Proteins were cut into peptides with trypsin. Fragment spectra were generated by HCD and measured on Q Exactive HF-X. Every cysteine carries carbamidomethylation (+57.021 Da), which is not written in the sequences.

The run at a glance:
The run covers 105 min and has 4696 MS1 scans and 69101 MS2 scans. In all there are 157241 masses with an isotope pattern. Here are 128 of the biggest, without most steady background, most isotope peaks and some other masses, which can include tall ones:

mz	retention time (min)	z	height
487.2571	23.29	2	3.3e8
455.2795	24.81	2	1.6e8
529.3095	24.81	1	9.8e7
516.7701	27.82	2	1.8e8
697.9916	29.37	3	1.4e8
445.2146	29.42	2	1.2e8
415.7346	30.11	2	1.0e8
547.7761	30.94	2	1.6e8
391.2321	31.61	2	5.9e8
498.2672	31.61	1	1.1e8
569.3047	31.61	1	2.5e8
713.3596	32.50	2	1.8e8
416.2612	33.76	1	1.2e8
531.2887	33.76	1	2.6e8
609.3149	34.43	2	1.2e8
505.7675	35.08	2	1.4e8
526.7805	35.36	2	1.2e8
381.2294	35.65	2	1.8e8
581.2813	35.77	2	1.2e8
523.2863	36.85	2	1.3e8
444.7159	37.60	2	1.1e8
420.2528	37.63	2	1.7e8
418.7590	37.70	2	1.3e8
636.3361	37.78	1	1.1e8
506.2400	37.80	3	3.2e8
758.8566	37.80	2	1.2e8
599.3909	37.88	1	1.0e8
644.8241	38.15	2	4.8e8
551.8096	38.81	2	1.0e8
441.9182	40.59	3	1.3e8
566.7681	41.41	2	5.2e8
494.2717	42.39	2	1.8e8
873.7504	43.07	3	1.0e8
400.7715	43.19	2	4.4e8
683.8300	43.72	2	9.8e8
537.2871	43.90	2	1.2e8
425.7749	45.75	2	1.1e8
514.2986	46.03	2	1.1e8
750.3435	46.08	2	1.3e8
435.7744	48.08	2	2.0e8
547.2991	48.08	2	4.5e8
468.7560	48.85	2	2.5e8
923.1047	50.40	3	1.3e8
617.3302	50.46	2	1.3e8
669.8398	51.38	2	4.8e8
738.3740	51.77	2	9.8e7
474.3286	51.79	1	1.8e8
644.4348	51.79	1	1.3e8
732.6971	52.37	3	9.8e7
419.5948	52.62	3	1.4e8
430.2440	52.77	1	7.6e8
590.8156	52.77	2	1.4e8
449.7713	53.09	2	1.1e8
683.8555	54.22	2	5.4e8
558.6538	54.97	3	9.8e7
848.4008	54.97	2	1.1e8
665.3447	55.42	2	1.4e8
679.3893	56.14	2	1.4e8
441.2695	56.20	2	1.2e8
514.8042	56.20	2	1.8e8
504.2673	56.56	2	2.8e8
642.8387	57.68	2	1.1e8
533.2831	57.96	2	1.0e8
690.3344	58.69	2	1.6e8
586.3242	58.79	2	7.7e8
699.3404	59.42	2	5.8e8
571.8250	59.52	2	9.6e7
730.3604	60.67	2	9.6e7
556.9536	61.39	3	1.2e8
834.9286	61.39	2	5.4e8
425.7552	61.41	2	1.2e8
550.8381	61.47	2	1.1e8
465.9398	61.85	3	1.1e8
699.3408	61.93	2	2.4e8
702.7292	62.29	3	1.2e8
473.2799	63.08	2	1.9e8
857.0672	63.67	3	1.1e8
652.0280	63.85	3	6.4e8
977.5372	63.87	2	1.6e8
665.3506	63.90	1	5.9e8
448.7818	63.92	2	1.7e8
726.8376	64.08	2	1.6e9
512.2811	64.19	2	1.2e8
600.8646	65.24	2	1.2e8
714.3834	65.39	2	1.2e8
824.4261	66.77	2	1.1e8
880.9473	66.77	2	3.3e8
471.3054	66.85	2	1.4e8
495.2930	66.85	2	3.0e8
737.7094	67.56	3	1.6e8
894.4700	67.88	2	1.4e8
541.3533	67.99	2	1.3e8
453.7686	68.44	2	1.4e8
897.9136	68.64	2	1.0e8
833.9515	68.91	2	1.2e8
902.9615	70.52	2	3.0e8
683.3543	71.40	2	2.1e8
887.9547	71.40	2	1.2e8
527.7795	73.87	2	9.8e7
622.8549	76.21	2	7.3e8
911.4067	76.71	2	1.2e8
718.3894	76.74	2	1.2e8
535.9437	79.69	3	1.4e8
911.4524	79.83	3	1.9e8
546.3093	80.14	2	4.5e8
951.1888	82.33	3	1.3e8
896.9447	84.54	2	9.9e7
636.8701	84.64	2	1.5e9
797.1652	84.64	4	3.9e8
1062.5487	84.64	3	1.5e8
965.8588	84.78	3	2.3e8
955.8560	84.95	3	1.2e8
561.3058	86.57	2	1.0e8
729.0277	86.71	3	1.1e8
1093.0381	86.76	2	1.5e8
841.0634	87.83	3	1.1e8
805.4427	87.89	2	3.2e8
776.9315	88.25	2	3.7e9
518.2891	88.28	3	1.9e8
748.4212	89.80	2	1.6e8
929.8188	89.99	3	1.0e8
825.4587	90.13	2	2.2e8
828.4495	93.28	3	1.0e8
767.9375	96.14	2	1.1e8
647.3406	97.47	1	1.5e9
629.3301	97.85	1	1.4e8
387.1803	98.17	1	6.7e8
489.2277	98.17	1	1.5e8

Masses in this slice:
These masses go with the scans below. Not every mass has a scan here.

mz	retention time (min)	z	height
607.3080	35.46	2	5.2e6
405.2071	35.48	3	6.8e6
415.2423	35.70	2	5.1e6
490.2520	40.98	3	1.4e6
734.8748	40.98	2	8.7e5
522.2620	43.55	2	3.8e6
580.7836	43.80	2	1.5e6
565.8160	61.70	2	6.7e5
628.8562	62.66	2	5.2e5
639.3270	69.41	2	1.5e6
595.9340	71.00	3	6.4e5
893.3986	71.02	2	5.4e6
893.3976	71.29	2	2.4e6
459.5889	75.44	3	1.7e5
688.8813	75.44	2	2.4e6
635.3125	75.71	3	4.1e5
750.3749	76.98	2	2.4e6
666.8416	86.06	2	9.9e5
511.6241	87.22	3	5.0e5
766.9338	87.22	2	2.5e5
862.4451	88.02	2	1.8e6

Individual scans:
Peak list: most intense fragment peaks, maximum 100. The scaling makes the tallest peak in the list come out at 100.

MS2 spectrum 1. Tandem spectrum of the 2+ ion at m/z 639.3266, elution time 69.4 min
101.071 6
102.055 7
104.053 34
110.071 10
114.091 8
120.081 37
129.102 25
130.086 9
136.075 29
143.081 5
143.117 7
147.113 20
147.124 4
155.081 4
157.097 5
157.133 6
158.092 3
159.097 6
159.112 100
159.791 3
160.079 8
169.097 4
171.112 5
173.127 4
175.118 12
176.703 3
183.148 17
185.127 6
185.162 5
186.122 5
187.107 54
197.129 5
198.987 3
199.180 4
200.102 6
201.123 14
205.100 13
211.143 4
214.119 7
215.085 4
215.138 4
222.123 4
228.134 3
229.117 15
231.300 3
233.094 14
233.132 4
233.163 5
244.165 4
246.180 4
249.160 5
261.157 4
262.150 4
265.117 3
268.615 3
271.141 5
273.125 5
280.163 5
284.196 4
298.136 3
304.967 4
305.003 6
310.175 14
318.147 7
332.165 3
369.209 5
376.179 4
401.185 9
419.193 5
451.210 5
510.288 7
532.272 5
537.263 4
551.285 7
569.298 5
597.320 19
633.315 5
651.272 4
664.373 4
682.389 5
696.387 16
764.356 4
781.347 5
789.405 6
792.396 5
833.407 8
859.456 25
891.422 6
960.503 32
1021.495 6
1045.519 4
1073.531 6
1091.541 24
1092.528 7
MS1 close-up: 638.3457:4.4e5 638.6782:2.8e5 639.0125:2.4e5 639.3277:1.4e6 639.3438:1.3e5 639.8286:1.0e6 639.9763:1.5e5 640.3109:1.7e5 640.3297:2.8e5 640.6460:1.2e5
Candidates, best first: {"SVMTYVSSIYK": "99%"}
Annotated peaks: y1 = 147.113 | y2 = 310.175 | y4 = 510.288 | y5 = 597.320 | y6 = 696.387 | y7 = 859.456 | y8 = 960.503 | y9 = 1091.541 | b2 = 187.107 | b3 = 318.147 | b4 = 419.193 | y1-H2O = 129.102 | y1-NH3 = 130.086 | y9-H2O = 1073.531 | y9-H2O++ = 537.263 | b2-H2O = 169.097 | b4-H2O = 401.185 | a2 = 159.112 | SI-CO internal = 173.127 | SI internal = 201.123 | MT-CO internal = 205.100 | MT-H2O internal = 215.085 | MT internal = 233.094 | TY internal = 265.117 | VMT internal = 332.165 | imm. M = 104.053 | imm. Y = 136.075

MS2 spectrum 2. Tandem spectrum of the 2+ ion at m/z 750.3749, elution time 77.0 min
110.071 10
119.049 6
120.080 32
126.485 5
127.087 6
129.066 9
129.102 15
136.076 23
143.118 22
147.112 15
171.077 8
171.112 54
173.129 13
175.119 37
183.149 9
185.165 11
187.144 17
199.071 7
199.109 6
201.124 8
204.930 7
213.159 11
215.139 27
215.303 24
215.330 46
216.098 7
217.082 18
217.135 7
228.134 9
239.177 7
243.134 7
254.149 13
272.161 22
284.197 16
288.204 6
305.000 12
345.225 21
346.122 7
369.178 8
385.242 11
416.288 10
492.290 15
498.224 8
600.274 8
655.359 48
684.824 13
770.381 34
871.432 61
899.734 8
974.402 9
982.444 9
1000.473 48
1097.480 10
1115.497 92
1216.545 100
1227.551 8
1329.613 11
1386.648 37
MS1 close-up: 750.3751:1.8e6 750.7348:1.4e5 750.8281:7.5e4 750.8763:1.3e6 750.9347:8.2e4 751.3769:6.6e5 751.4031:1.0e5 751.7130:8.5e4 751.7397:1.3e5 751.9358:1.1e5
Candidates, best first: {"IGLTDETDYFGLR": "99%"}
Annotated peaks: y1 = 175.119 | y2 = 288.204 | y3 = 345.225 | y4 = 492.290 | y5 = 655.359 | y6 = 770.381 | y7 = 871.432 | y8 = 1000.473 | y9 = 1115.497 | y10 = 1216.545 | y11 = 1329.613 | y12 = 1386.648 | b2 = 171.112 | b3 = 284.197 | b4 = 385.242 | y8-H2O = 982.444 | y9-H2O = 1097.480 | y10-NH3++ = 600.274 | y12-H2O++ = 684.824 | a2 = 143.118 | LT-CO internal = 187.144 | TD-H2O internal = 199.071 | LT internal = 215.139 | TD internal = 217.082 | GLT-H2O internal = 254.149 | GLT internal = 272.161 | TDE internal = 346.122 | imm. F = 120.080 | imm. Y = 136.076

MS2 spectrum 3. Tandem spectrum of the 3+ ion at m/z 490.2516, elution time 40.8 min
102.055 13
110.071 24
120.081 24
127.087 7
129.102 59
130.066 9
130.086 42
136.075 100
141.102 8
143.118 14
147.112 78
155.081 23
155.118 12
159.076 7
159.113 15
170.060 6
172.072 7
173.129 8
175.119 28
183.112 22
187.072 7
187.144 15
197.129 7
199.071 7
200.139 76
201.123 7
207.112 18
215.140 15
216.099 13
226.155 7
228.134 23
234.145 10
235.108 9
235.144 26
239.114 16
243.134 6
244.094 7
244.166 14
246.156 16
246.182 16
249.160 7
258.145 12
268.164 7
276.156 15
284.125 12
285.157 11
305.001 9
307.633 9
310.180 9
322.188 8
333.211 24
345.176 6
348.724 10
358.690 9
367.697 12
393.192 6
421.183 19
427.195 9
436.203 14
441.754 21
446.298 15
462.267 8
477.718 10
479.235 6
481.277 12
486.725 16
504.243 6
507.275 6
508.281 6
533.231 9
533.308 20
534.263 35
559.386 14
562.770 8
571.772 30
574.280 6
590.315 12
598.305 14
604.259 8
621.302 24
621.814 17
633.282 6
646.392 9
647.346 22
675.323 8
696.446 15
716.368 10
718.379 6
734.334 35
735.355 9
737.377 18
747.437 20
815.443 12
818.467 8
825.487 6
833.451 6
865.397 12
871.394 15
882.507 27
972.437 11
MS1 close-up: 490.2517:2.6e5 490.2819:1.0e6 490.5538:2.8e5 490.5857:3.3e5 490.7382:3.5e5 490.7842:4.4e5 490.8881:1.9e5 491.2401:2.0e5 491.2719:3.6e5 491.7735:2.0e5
Candidates, best first: {"NLIGVTHTEEEAR": "99%"}
Annotated peaks: y1 = 175.119 | y2 = 246.156 | y4 = 504.243 | y5 = 633.282 | y6 = 734.334 | y7 = 871.394 | y7++ = 436.203 | y8 = 972.437 | y8++ = 486.725 | y11++ = 621.302 | b2 = 228.134 | y7-H2O++ = 427.195 | y8-H2O++ = 477.718 | b7-NH3 = 718.379 | b8-H2O = 818.467 | a2 = 200.139 | GVT internal = 258.145 | imm. E = 102.055 | imm. H = 110.071

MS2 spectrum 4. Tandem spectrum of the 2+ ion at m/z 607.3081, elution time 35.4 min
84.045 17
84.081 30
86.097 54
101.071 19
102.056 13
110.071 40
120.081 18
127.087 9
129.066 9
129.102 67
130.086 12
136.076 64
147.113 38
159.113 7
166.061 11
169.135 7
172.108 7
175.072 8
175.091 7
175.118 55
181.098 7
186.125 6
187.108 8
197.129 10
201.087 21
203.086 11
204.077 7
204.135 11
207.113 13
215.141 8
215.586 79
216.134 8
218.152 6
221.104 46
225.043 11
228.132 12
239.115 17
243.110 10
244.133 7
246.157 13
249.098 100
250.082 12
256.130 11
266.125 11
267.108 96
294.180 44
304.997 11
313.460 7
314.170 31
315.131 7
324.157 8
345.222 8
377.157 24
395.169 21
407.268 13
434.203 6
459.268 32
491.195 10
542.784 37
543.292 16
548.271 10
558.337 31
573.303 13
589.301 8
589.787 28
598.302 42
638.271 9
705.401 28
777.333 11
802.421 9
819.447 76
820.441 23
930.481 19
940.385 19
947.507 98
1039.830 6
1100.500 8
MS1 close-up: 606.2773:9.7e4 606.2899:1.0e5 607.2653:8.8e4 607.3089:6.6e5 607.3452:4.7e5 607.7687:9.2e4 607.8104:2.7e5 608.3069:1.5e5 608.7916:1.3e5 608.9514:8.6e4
Candidates, best first: {"EHQNFVNVAR": "99%"}
Annotated peaks: y1 = 175.118 | y2 = 246.157 | y3 = 345.222 | y4 = 459.268 | y5 = 558.337 | y6 = 705.401 | y7 = 819.447 | y8 = 947.507 | y9++ = 542.784 | b2 = 267.108 | b3 = 395.169 | y7-NH3 = 802.421 | y8-NH3 = 930.481 | b2-H2O = 249.098 | b3-H2O = 377.157 | b4-H2O = 491.195 | b5-H2O = 638.271 | a1 = 102.056 | a2 = 239.115 | precursor-H2O++ = 598.302 | QN internal = 243.110 | HQ internal = 266.125 | imm. E-H2O = 84.045 | imm. Q = 101.071 | imm. H = 110.071 | imm. F = 120.081

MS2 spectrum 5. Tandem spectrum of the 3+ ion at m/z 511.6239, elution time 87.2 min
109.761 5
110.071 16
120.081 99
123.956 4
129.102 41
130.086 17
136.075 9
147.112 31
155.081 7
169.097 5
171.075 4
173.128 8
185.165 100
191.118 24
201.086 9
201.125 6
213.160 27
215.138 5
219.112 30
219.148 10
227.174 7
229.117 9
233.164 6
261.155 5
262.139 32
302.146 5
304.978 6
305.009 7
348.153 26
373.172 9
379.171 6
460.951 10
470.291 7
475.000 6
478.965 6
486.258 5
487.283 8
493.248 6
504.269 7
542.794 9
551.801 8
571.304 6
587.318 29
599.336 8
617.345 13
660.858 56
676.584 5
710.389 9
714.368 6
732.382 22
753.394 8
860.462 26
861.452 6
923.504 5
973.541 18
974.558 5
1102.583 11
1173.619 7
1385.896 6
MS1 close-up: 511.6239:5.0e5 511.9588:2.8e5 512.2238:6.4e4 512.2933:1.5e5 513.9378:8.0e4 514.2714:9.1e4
Candidates, best first: {"LVFAEIKDLLEDK": "99%"}
Annotated peaks: y1 = 147.112 | y2 = 262.139 | y4 = 504.269 | y5 = 617.345 | y6 = 732.382 | y7 = 860.462 | y8 = 973.541 | y8++ = 487.283 | y9 = 1102.583 | y9++ = 551.801 | y10 = 1173.619 | y10++ = 587.318 | y11++ = 660.858 | y12++ = 710.389 | b2 = 213.160 | y1-H2O = 129.102 | y1-NH3 = 130.086 | y3-H2O = 373.172 | y4-H2O = 486.258 | y5-H2O = 599.336 | y6-H2O = 714.368 | y9-H2O++ = 542.794 | a2 = 185.165 | FA-CO internal = 191.118 | AE internal = 201.086 | DL-CO internal = 201.125 | FA internal = 219.112 | LL internal = 227.174 | DL internal = 229.117 | FAE internal = 348.153 | imm. F = 120.081

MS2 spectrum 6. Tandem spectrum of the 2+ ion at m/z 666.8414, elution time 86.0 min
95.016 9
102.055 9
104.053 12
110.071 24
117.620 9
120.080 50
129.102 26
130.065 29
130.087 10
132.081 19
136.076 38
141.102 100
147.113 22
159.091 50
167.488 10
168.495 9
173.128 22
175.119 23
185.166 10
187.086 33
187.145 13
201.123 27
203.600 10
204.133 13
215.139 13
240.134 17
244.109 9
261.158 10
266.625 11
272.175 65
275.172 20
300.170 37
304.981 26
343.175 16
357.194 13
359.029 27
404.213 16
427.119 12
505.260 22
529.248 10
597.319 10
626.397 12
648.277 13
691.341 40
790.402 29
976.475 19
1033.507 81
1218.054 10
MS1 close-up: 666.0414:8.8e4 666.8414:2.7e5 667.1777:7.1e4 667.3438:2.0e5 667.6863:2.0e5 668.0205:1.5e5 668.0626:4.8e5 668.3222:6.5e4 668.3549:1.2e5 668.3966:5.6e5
Candidates, best first: {"LWGWVWTEAGK": "99%"}
Annotated peaks: y1 = 147.113 | y2 = 204.133 | y3 = 275.172 | y4 = 404.213 | y5 = 505.260 | y6 = 691.341 | y7 = 790.402 | y8 = 976.475 | y9 = 1033.507 | b2 = 300.170 | b3 = 357.194 | y1-H2O = 129.102 | y1-NH3 = 130.087 | a2 = 272.175 | GWV internal = 343.175 | imm. E = 102.055 | imm. W = 159.091

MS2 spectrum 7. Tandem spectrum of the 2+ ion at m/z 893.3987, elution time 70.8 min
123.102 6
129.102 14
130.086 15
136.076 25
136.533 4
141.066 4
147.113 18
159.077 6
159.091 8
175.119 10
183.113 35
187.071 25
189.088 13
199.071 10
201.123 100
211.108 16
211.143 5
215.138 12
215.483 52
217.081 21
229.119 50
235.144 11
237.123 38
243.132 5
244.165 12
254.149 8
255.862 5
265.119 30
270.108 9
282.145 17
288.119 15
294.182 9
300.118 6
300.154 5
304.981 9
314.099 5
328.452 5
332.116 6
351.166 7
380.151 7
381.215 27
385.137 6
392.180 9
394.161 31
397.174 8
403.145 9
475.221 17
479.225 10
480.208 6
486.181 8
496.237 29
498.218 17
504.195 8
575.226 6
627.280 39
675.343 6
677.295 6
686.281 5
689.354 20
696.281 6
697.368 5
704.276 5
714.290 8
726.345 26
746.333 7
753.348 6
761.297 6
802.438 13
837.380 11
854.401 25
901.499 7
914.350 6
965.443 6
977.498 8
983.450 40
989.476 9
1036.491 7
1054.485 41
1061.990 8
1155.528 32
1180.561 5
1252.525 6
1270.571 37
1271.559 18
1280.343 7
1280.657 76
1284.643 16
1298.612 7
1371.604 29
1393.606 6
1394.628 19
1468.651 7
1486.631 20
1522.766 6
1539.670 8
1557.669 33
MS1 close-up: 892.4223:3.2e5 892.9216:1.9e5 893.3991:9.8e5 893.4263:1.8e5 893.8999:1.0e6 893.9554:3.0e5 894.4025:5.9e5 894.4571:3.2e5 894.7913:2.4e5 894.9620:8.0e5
Candidates, best first: {"EVADTDTAEQVMDSFK": "99%"}
Annotated peaks: y1 = 147.113 | y2 = 294.182 | y3 = 381.215 | y4 = 496.237 | y5 = 627.280 | y6 = 726.345 | y7 = 854.401 | y8 = 983.450 | y9 = 1054.485 | y10 = 1155.528 | y11 = 1270.571 | y12 = 1371.604 | y13 = 1486.631 | y14 = 1557.669 | b2 = 229.119 | b3 = 300.154 | y1-H2O = 129.102 | y1-NH3 = 130.086 | y7-NH3 = 837.380 | y8-H2O = 965.443 | y9-H2O = 1036.491 | y12-H2O++ = 677.295 | y13-H2O = 1468.651 | y14-H2O = 1539.670 | b2-H2O = 211.108 | b3-H2O = 282.145 | b4-H2O = 397.174 | b5-H2O = 498.218 | b7-H2O = 714.290 | a2 = 201.123 | AD-CO internal = 159.077 | AD internal = 187.071 | DT-CO internal = 189.088 | DT-H2O internal = 199.071 | DT internal = 217.081 | ADT-H2O internal = 270.108 | ADT internal = 288.119 | ADTD internal = 403.145

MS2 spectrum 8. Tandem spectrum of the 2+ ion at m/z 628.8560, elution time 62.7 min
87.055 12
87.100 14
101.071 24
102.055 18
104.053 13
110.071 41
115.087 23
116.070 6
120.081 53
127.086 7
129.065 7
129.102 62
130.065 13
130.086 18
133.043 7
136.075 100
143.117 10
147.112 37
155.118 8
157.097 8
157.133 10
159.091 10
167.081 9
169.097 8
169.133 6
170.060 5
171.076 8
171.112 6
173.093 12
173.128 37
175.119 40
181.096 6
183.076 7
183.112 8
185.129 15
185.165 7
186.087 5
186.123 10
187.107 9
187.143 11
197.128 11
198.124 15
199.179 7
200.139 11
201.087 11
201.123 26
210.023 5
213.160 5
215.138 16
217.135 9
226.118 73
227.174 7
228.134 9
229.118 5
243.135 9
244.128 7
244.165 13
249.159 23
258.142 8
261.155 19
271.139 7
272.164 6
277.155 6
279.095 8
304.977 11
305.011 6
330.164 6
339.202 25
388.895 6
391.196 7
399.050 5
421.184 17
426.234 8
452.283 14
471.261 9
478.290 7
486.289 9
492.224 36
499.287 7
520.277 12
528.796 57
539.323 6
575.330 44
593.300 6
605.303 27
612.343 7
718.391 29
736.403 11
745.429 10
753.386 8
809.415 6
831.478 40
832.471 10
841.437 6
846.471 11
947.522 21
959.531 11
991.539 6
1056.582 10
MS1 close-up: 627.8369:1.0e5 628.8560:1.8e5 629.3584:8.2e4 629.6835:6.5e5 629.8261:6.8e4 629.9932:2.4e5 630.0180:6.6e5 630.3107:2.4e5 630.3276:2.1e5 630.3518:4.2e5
Candidates, best first: {"LSPQLLIACNK": "99%"}
Annotated peaks: y1 = 147.112 | y2 = 261.155 | y3 = 421.184 | y4 = 492.224 | y5 = 605.303 | y6 = 718.391 | y7 = 831.478 | y8 = 959.531 | y9 = 1056.582 | y9++ = 528.796 | b2 = 201.123 | b4 = 426.234 | b5 = 539.323 | y1-H2O = 129.102 | y1-NH3 = 130.086 | y2-NH3 = 244.128 | y9-NH3++ = 520.277 | b2-H2O = 183.112 | a2 = 173.128 | PQL internal = 339.202 | PQLL internal = 452.283 | imm. N = 87.055 | imm. Q = 101.071 | imm. C(cam) = 133.043

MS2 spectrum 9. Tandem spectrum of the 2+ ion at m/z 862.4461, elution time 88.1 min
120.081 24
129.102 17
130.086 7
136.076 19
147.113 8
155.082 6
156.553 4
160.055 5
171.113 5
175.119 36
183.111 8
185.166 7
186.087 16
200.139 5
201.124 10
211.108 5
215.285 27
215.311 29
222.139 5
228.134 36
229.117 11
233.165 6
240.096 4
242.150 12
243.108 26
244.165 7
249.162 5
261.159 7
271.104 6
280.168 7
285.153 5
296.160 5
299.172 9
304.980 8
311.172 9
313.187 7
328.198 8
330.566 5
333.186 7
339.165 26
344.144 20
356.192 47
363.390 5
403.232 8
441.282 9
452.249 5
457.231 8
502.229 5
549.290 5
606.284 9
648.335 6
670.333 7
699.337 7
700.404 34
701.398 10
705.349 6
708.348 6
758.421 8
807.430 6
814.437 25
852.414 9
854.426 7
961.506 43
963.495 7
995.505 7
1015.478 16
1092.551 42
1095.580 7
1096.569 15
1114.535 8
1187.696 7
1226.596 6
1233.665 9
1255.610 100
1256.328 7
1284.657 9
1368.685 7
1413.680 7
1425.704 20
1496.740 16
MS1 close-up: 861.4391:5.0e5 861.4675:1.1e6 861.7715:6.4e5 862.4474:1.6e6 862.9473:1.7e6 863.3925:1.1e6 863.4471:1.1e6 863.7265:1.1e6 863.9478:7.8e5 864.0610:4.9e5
Candidates, best first: {"INAGIYMFNPSILDR": "99%"}
Annotated peaks: y1 = 175.119 | y3 = 403.232 | y6 = 700.404 | y7 = 814.437 | y8 = 961.506 | y9 = 1092.551 | y10 = 1255.610 | y11 = 1368.685 | y12 = 1425.704 | y13 = 1496.740 | b2 = 228.134 | b3 = 299.172 | b4 = 356.192 | b2-NH3 = 211.108 | b4-NH3 = 339.165 | b5-NH3 = 452.249 | a2 = 200.139 | a4 = 328.198 | GI internal = 171.113 | SI-H2O internal = 183.111 | NA internal = 186.087 | SI internal = 201.124 | LD internal = 229.117 | AGI internal = 242.150 | NAG internal = 243.108 | imm. F = 120.081 | imm. Y = 136.076

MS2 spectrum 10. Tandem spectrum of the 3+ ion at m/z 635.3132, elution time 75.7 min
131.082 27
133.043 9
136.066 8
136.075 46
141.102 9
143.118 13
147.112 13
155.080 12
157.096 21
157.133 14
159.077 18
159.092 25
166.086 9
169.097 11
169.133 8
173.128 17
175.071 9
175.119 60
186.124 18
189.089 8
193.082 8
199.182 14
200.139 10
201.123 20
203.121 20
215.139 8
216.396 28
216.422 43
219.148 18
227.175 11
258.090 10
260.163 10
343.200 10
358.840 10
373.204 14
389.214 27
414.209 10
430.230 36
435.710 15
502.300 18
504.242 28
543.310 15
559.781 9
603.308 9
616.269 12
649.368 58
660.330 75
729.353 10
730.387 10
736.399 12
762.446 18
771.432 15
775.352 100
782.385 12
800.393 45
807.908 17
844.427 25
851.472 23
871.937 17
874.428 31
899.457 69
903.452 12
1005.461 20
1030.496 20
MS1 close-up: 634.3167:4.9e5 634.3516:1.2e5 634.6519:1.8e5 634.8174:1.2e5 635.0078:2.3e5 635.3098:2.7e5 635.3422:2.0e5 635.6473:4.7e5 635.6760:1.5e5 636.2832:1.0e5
Candidates, best first: {"YSHIDLAVMVDGVDVDR": "99%"}
Annotated peaks: y1 = 175.119 | y3 = 389.214 | y4 = 504.242 | y5 = 603.308 | y6 = 660.330 | y7 = 775.352 | y8 = 874.428 | y9 = 1005.461 | b5 = 616.269 | b6 = 729.353 | b7 = 800.393 | b8 = 899.457 | b9 = 1030.496 | b15++ = 807.908 | b7-H2O = 782.385 | GV internal = 157.096 | imm. Y = 136.075

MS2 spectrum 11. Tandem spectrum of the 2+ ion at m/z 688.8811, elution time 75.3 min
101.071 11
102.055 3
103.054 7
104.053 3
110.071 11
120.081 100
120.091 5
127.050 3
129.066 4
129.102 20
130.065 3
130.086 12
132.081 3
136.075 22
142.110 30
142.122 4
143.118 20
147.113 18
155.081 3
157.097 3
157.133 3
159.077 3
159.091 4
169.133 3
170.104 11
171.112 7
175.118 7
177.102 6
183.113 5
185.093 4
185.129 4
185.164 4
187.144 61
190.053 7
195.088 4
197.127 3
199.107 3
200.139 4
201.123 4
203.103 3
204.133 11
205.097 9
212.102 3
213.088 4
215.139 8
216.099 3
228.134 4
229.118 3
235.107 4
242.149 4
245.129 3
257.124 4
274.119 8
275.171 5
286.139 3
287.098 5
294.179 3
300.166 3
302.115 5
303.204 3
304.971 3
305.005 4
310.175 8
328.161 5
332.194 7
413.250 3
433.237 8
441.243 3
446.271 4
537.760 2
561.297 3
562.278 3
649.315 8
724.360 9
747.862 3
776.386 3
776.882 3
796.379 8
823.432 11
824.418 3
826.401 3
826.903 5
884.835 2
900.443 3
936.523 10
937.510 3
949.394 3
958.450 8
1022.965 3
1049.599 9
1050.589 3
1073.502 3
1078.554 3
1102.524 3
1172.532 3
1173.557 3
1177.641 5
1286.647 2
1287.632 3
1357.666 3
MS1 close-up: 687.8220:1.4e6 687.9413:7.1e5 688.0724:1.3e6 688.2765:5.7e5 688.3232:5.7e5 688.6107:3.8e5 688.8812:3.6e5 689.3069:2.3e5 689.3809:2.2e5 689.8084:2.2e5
Candidates, best first: {"GAAGALLVYDIASR": "99%"}
Annotated peaks: y1 = 175.118 | y4 = 446.271 | y5 = 561.297 | y6 = 724.360 | y7 = 823.432 | y8 = 936.523 | y9 = 1049.599 | y11 = 1177.641 | b2 = 129.066 | b4 = 257.124 | b5 = 328.161 | b6 = 441.243 | y2-NH3 = 245.129 | a2 = 101.071 | a5 = 300.166 | a6 = 413.250 | imm. Y = 136.075

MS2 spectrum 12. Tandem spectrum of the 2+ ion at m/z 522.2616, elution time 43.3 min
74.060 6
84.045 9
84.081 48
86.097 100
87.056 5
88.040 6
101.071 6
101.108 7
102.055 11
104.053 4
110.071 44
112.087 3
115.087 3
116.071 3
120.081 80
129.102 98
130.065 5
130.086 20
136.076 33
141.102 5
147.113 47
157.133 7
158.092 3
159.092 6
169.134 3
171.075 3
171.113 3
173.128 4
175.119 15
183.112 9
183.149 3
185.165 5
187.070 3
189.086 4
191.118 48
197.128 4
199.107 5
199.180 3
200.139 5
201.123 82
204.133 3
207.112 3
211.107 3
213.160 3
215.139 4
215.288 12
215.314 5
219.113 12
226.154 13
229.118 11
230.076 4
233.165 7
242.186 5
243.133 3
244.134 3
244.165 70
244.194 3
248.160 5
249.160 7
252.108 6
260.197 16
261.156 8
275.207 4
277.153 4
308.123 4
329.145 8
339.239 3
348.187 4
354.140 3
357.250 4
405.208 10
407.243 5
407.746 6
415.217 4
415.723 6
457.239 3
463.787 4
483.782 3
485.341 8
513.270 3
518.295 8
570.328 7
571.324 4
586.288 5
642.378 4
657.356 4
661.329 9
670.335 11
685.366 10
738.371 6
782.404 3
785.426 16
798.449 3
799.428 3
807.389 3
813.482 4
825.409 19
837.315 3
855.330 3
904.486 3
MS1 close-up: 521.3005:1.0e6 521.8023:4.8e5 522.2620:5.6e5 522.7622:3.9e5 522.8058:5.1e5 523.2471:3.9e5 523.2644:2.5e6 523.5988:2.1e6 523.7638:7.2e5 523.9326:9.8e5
Candidates, best first: {"AFSGYLGSNK": "99%"}
Annotated peaks: y1 = 147.113 | y2 = 261.156 | y3 = 348.187 | y4 = 405.208 | y5 = 518.295 | y7 = 738.371 | y8 = 825.409 | b2 = 219.113 | y1-H2O = 129.102 | y1-NH3 = 130.086 | a2 = 191.118 | SGY internal = 308.123 | imm. K-NH3 = 84.081 | imm. L/I = 86.097 | imm. N = 87.056 | imm. K = 101.108 | imm. F = 120.081 | imm. Y = 136.076

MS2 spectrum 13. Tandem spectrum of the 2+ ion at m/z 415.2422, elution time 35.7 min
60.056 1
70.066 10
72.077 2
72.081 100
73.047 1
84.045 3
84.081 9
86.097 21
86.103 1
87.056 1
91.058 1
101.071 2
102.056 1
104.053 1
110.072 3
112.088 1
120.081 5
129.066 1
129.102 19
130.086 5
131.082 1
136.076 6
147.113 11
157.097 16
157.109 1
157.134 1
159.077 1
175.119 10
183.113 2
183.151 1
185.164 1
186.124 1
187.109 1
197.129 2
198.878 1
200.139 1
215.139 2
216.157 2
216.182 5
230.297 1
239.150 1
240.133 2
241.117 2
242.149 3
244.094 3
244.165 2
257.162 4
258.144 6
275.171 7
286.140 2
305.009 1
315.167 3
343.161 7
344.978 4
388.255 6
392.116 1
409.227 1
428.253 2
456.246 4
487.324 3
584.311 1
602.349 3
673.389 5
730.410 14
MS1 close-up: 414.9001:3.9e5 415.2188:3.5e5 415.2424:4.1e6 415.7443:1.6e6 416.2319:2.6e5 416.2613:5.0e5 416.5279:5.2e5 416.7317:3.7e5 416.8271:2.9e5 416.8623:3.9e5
Candidates, best first: {"VGADVLQK": "99%"}
Annotated peaks: y1 = 147.113 | y2 = 275.171 | y3 = 388.255 | y4 = 487.324 | y4++ = 244.165 | y5 = 602.349 | y6 = 673.389 | y7 = 730.410 | b2 = 157.097 | b4 = 343.161 | y1-NH3 = 130.086 | y2-H2O = 257.162 | y2-NH3 = 258.144 | a2 = 129.102 | a3 = 200.139 | a4 = 315.167 | GA internal = 129.066 | LQ internal = 242.149 | GAD internal = 244.094 | ADV internal = 286.140 | DVLQ internal = 456.246 | imm. V = 72.081 | imm. Q-NH3 = 84.045 | imm. K-NH3 = 84.081 | imm. L/I = 86.097 | imm. Q = 101.071

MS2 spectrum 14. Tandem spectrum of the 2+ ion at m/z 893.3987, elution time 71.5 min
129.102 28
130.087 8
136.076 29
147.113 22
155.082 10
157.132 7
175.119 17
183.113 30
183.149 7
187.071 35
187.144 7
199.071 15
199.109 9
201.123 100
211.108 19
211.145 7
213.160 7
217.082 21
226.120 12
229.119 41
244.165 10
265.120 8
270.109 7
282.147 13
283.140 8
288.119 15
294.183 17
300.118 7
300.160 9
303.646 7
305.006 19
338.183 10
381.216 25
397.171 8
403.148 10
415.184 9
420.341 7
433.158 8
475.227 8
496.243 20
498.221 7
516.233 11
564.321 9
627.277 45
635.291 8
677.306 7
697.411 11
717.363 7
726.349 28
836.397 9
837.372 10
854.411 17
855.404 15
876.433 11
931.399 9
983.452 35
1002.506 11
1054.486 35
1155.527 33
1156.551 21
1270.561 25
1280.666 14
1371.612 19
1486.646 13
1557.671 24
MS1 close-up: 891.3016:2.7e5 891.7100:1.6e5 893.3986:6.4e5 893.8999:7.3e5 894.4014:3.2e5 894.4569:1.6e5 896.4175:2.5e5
Same precursor as scan 7. Shared peaks include that scan's y7, y8, y9, y10, y11, y12, y13 and y14.
Candidates, best first: {"EVADTDTAEQVMDSFK": "99%"}
Annotated peaks: y1 = 147.113 | y2 = 294.183 | y3 = 381.216 | y4 = 496.243 | y5 = 627.277 | y6 = 726.349 | y7 = 854.411 | y8 = 983.452 | y9 = 1054.486 | y10 = 1155.527 | y11 = 1270.561 | y12 = 1371.612 | y13 = 1486.646 | y14 = 1557.671 | b2 = 229.119 | b3 = 300.160 | b4 = 415.184 | b5 = 516.233 | y1-H2O = 129.102 | y1-NH3 = 130.087 | y7-H2O = 836.397 | y7-NH3 = 837.372 | y12-H2O++ = 677.306 | b2-H2O = 211.108 | b3-H2O = 282.147 | b4-H2O = 397.171 | b5-H2O = 498.221 | a2 = 201.123 | AD internal = 187.071 | DT-H2O internal = 199.071 | DT internal = 217.082 | ADT-H2O internal = 270.109 | ADT internal = 288.119 | ADTD internal = 403.148 | DTDT internal = 433.158

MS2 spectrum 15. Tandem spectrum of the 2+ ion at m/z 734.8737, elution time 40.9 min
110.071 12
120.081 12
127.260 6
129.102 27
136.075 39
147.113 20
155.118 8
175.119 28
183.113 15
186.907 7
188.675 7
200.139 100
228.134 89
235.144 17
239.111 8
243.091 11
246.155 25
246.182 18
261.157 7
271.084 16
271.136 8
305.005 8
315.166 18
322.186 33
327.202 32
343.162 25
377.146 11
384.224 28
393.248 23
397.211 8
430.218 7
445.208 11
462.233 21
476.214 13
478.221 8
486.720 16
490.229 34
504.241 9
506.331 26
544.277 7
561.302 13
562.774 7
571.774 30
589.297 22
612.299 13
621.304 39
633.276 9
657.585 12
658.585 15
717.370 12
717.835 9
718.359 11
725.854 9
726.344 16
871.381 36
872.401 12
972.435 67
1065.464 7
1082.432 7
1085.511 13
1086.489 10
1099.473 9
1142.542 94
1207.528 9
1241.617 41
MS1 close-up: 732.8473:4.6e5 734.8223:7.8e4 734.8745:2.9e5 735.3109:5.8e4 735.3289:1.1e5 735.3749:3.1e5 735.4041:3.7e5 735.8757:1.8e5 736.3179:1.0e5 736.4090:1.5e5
Same neutral mass as scan 3, in a different charge state and at about the same time. Shared peaks include that scan's y1, y2, y4, y5, y7, y8, y8++ and y11++.
Candidates, best first: {"NLIGVTHTEEEAR": "99%"}
Annotated peaks: y1 = 175.119 | y2 = 246.155 | y4 = 504.241 | y5 = 633.276 | y7 = 871.381 | y8 = 972.435 | y8++ = 486.720 | y11 = 1241.617 | y11++ = 621.304 | b2 = 228.134 | b11++ = 612.299 | a2 = 200.139 | precursor-H2O++ = 725.854 | imm. H = 110.071

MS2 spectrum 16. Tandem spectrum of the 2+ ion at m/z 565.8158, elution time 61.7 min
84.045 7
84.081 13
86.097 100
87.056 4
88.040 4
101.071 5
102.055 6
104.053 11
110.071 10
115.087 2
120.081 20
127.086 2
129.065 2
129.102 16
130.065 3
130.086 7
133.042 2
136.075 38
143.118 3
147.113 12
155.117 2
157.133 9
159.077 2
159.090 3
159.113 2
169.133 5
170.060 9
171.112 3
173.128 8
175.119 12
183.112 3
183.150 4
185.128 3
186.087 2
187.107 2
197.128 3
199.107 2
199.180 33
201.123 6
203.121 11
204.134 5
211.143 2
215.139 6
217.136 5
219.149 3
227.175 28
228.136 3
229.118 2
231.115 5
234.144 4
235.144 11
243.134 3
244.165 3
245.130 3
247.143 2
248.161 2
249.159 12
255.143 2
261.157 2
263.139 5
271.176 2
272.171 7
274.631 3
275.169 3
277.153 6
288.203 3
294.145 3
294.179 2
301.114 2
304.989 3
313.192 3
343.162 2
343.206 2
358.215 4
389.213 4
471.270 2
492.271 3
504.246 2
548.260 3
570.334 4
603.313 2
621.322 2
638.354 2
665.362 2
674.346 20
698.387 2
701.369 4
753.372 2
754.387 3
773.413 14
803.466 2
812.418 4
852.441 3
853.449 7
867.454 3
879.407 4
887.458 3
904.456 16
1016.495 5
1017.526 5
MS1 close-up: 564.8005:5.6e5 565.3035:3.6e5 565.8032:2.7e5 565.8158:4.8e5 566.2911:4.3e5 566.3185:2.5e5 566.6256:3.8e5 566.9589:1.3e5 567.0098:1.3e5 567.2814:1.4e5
Candidates, best first: {"ILMVGLDNAGK": "50%", "LLMLGVDNAGK": "45%"}
Annotated peaks (best match): y1 = 147.113 | y2 = 204.134 | y3 = 275.169 | y4 = 389.213 | y5 = 504.246 | y7 = 674.346 | y8 = 773.413 | y9 = 904.456 | b2 = 227.175 | b3 = 358.215 | y1-H2O = 129.102 | y1-NH3 = 130.086 | y2-NH3 = 187.107 | a2 = 199.180 | DNA internal = 301.114 | LDN internal = 343.162 | imm. K-NH3 = 84.081 | imm. L/I = 86.097 | imm. N = 87.056 | imm. D = 88.040 | imm. M = 104.053

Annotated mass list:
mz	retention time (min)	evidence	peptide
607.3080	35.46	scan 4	EHQNFVNVAR
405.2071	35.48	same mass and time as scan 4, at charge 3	EHQNFVNVAR
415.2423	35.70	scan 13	VGADVLQK
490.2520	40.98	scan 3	NLIGVTHTEEEAR
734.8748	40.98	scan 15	NLIGVTHTEEEAR
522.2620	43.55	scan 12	AFSGYLGSNK
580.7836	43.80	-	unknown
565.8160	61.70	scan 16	ILMVGLDNAGK (uncertain)
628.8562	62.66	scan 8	LSPQLLIACNK
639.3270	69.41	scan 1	SVMTYVSSIYK
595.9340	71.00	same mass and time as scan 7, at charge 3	EVADTDTAEQVMDSFK
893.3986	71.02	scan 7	EVADTDTAEQVMDSFK
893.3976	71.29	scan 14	EVADTDTAEQVMDSFK
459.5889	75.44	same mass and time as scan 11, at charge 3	GAAGALLVYDIASR
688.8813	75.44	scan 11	GAAGALLVYDIASR
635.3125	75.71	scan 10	YSHIDLAVMVDGVDVDR
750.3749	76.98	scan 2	IGLTDETDYFGLR
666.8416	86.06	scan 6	LWGWVWTEAGK
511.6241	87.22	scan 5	LVFAEIKDLLEDK
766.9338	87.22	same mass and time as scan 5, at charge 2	LVFAEIKDLLEDK
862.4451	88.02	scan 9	INAGIYMFNPSILDR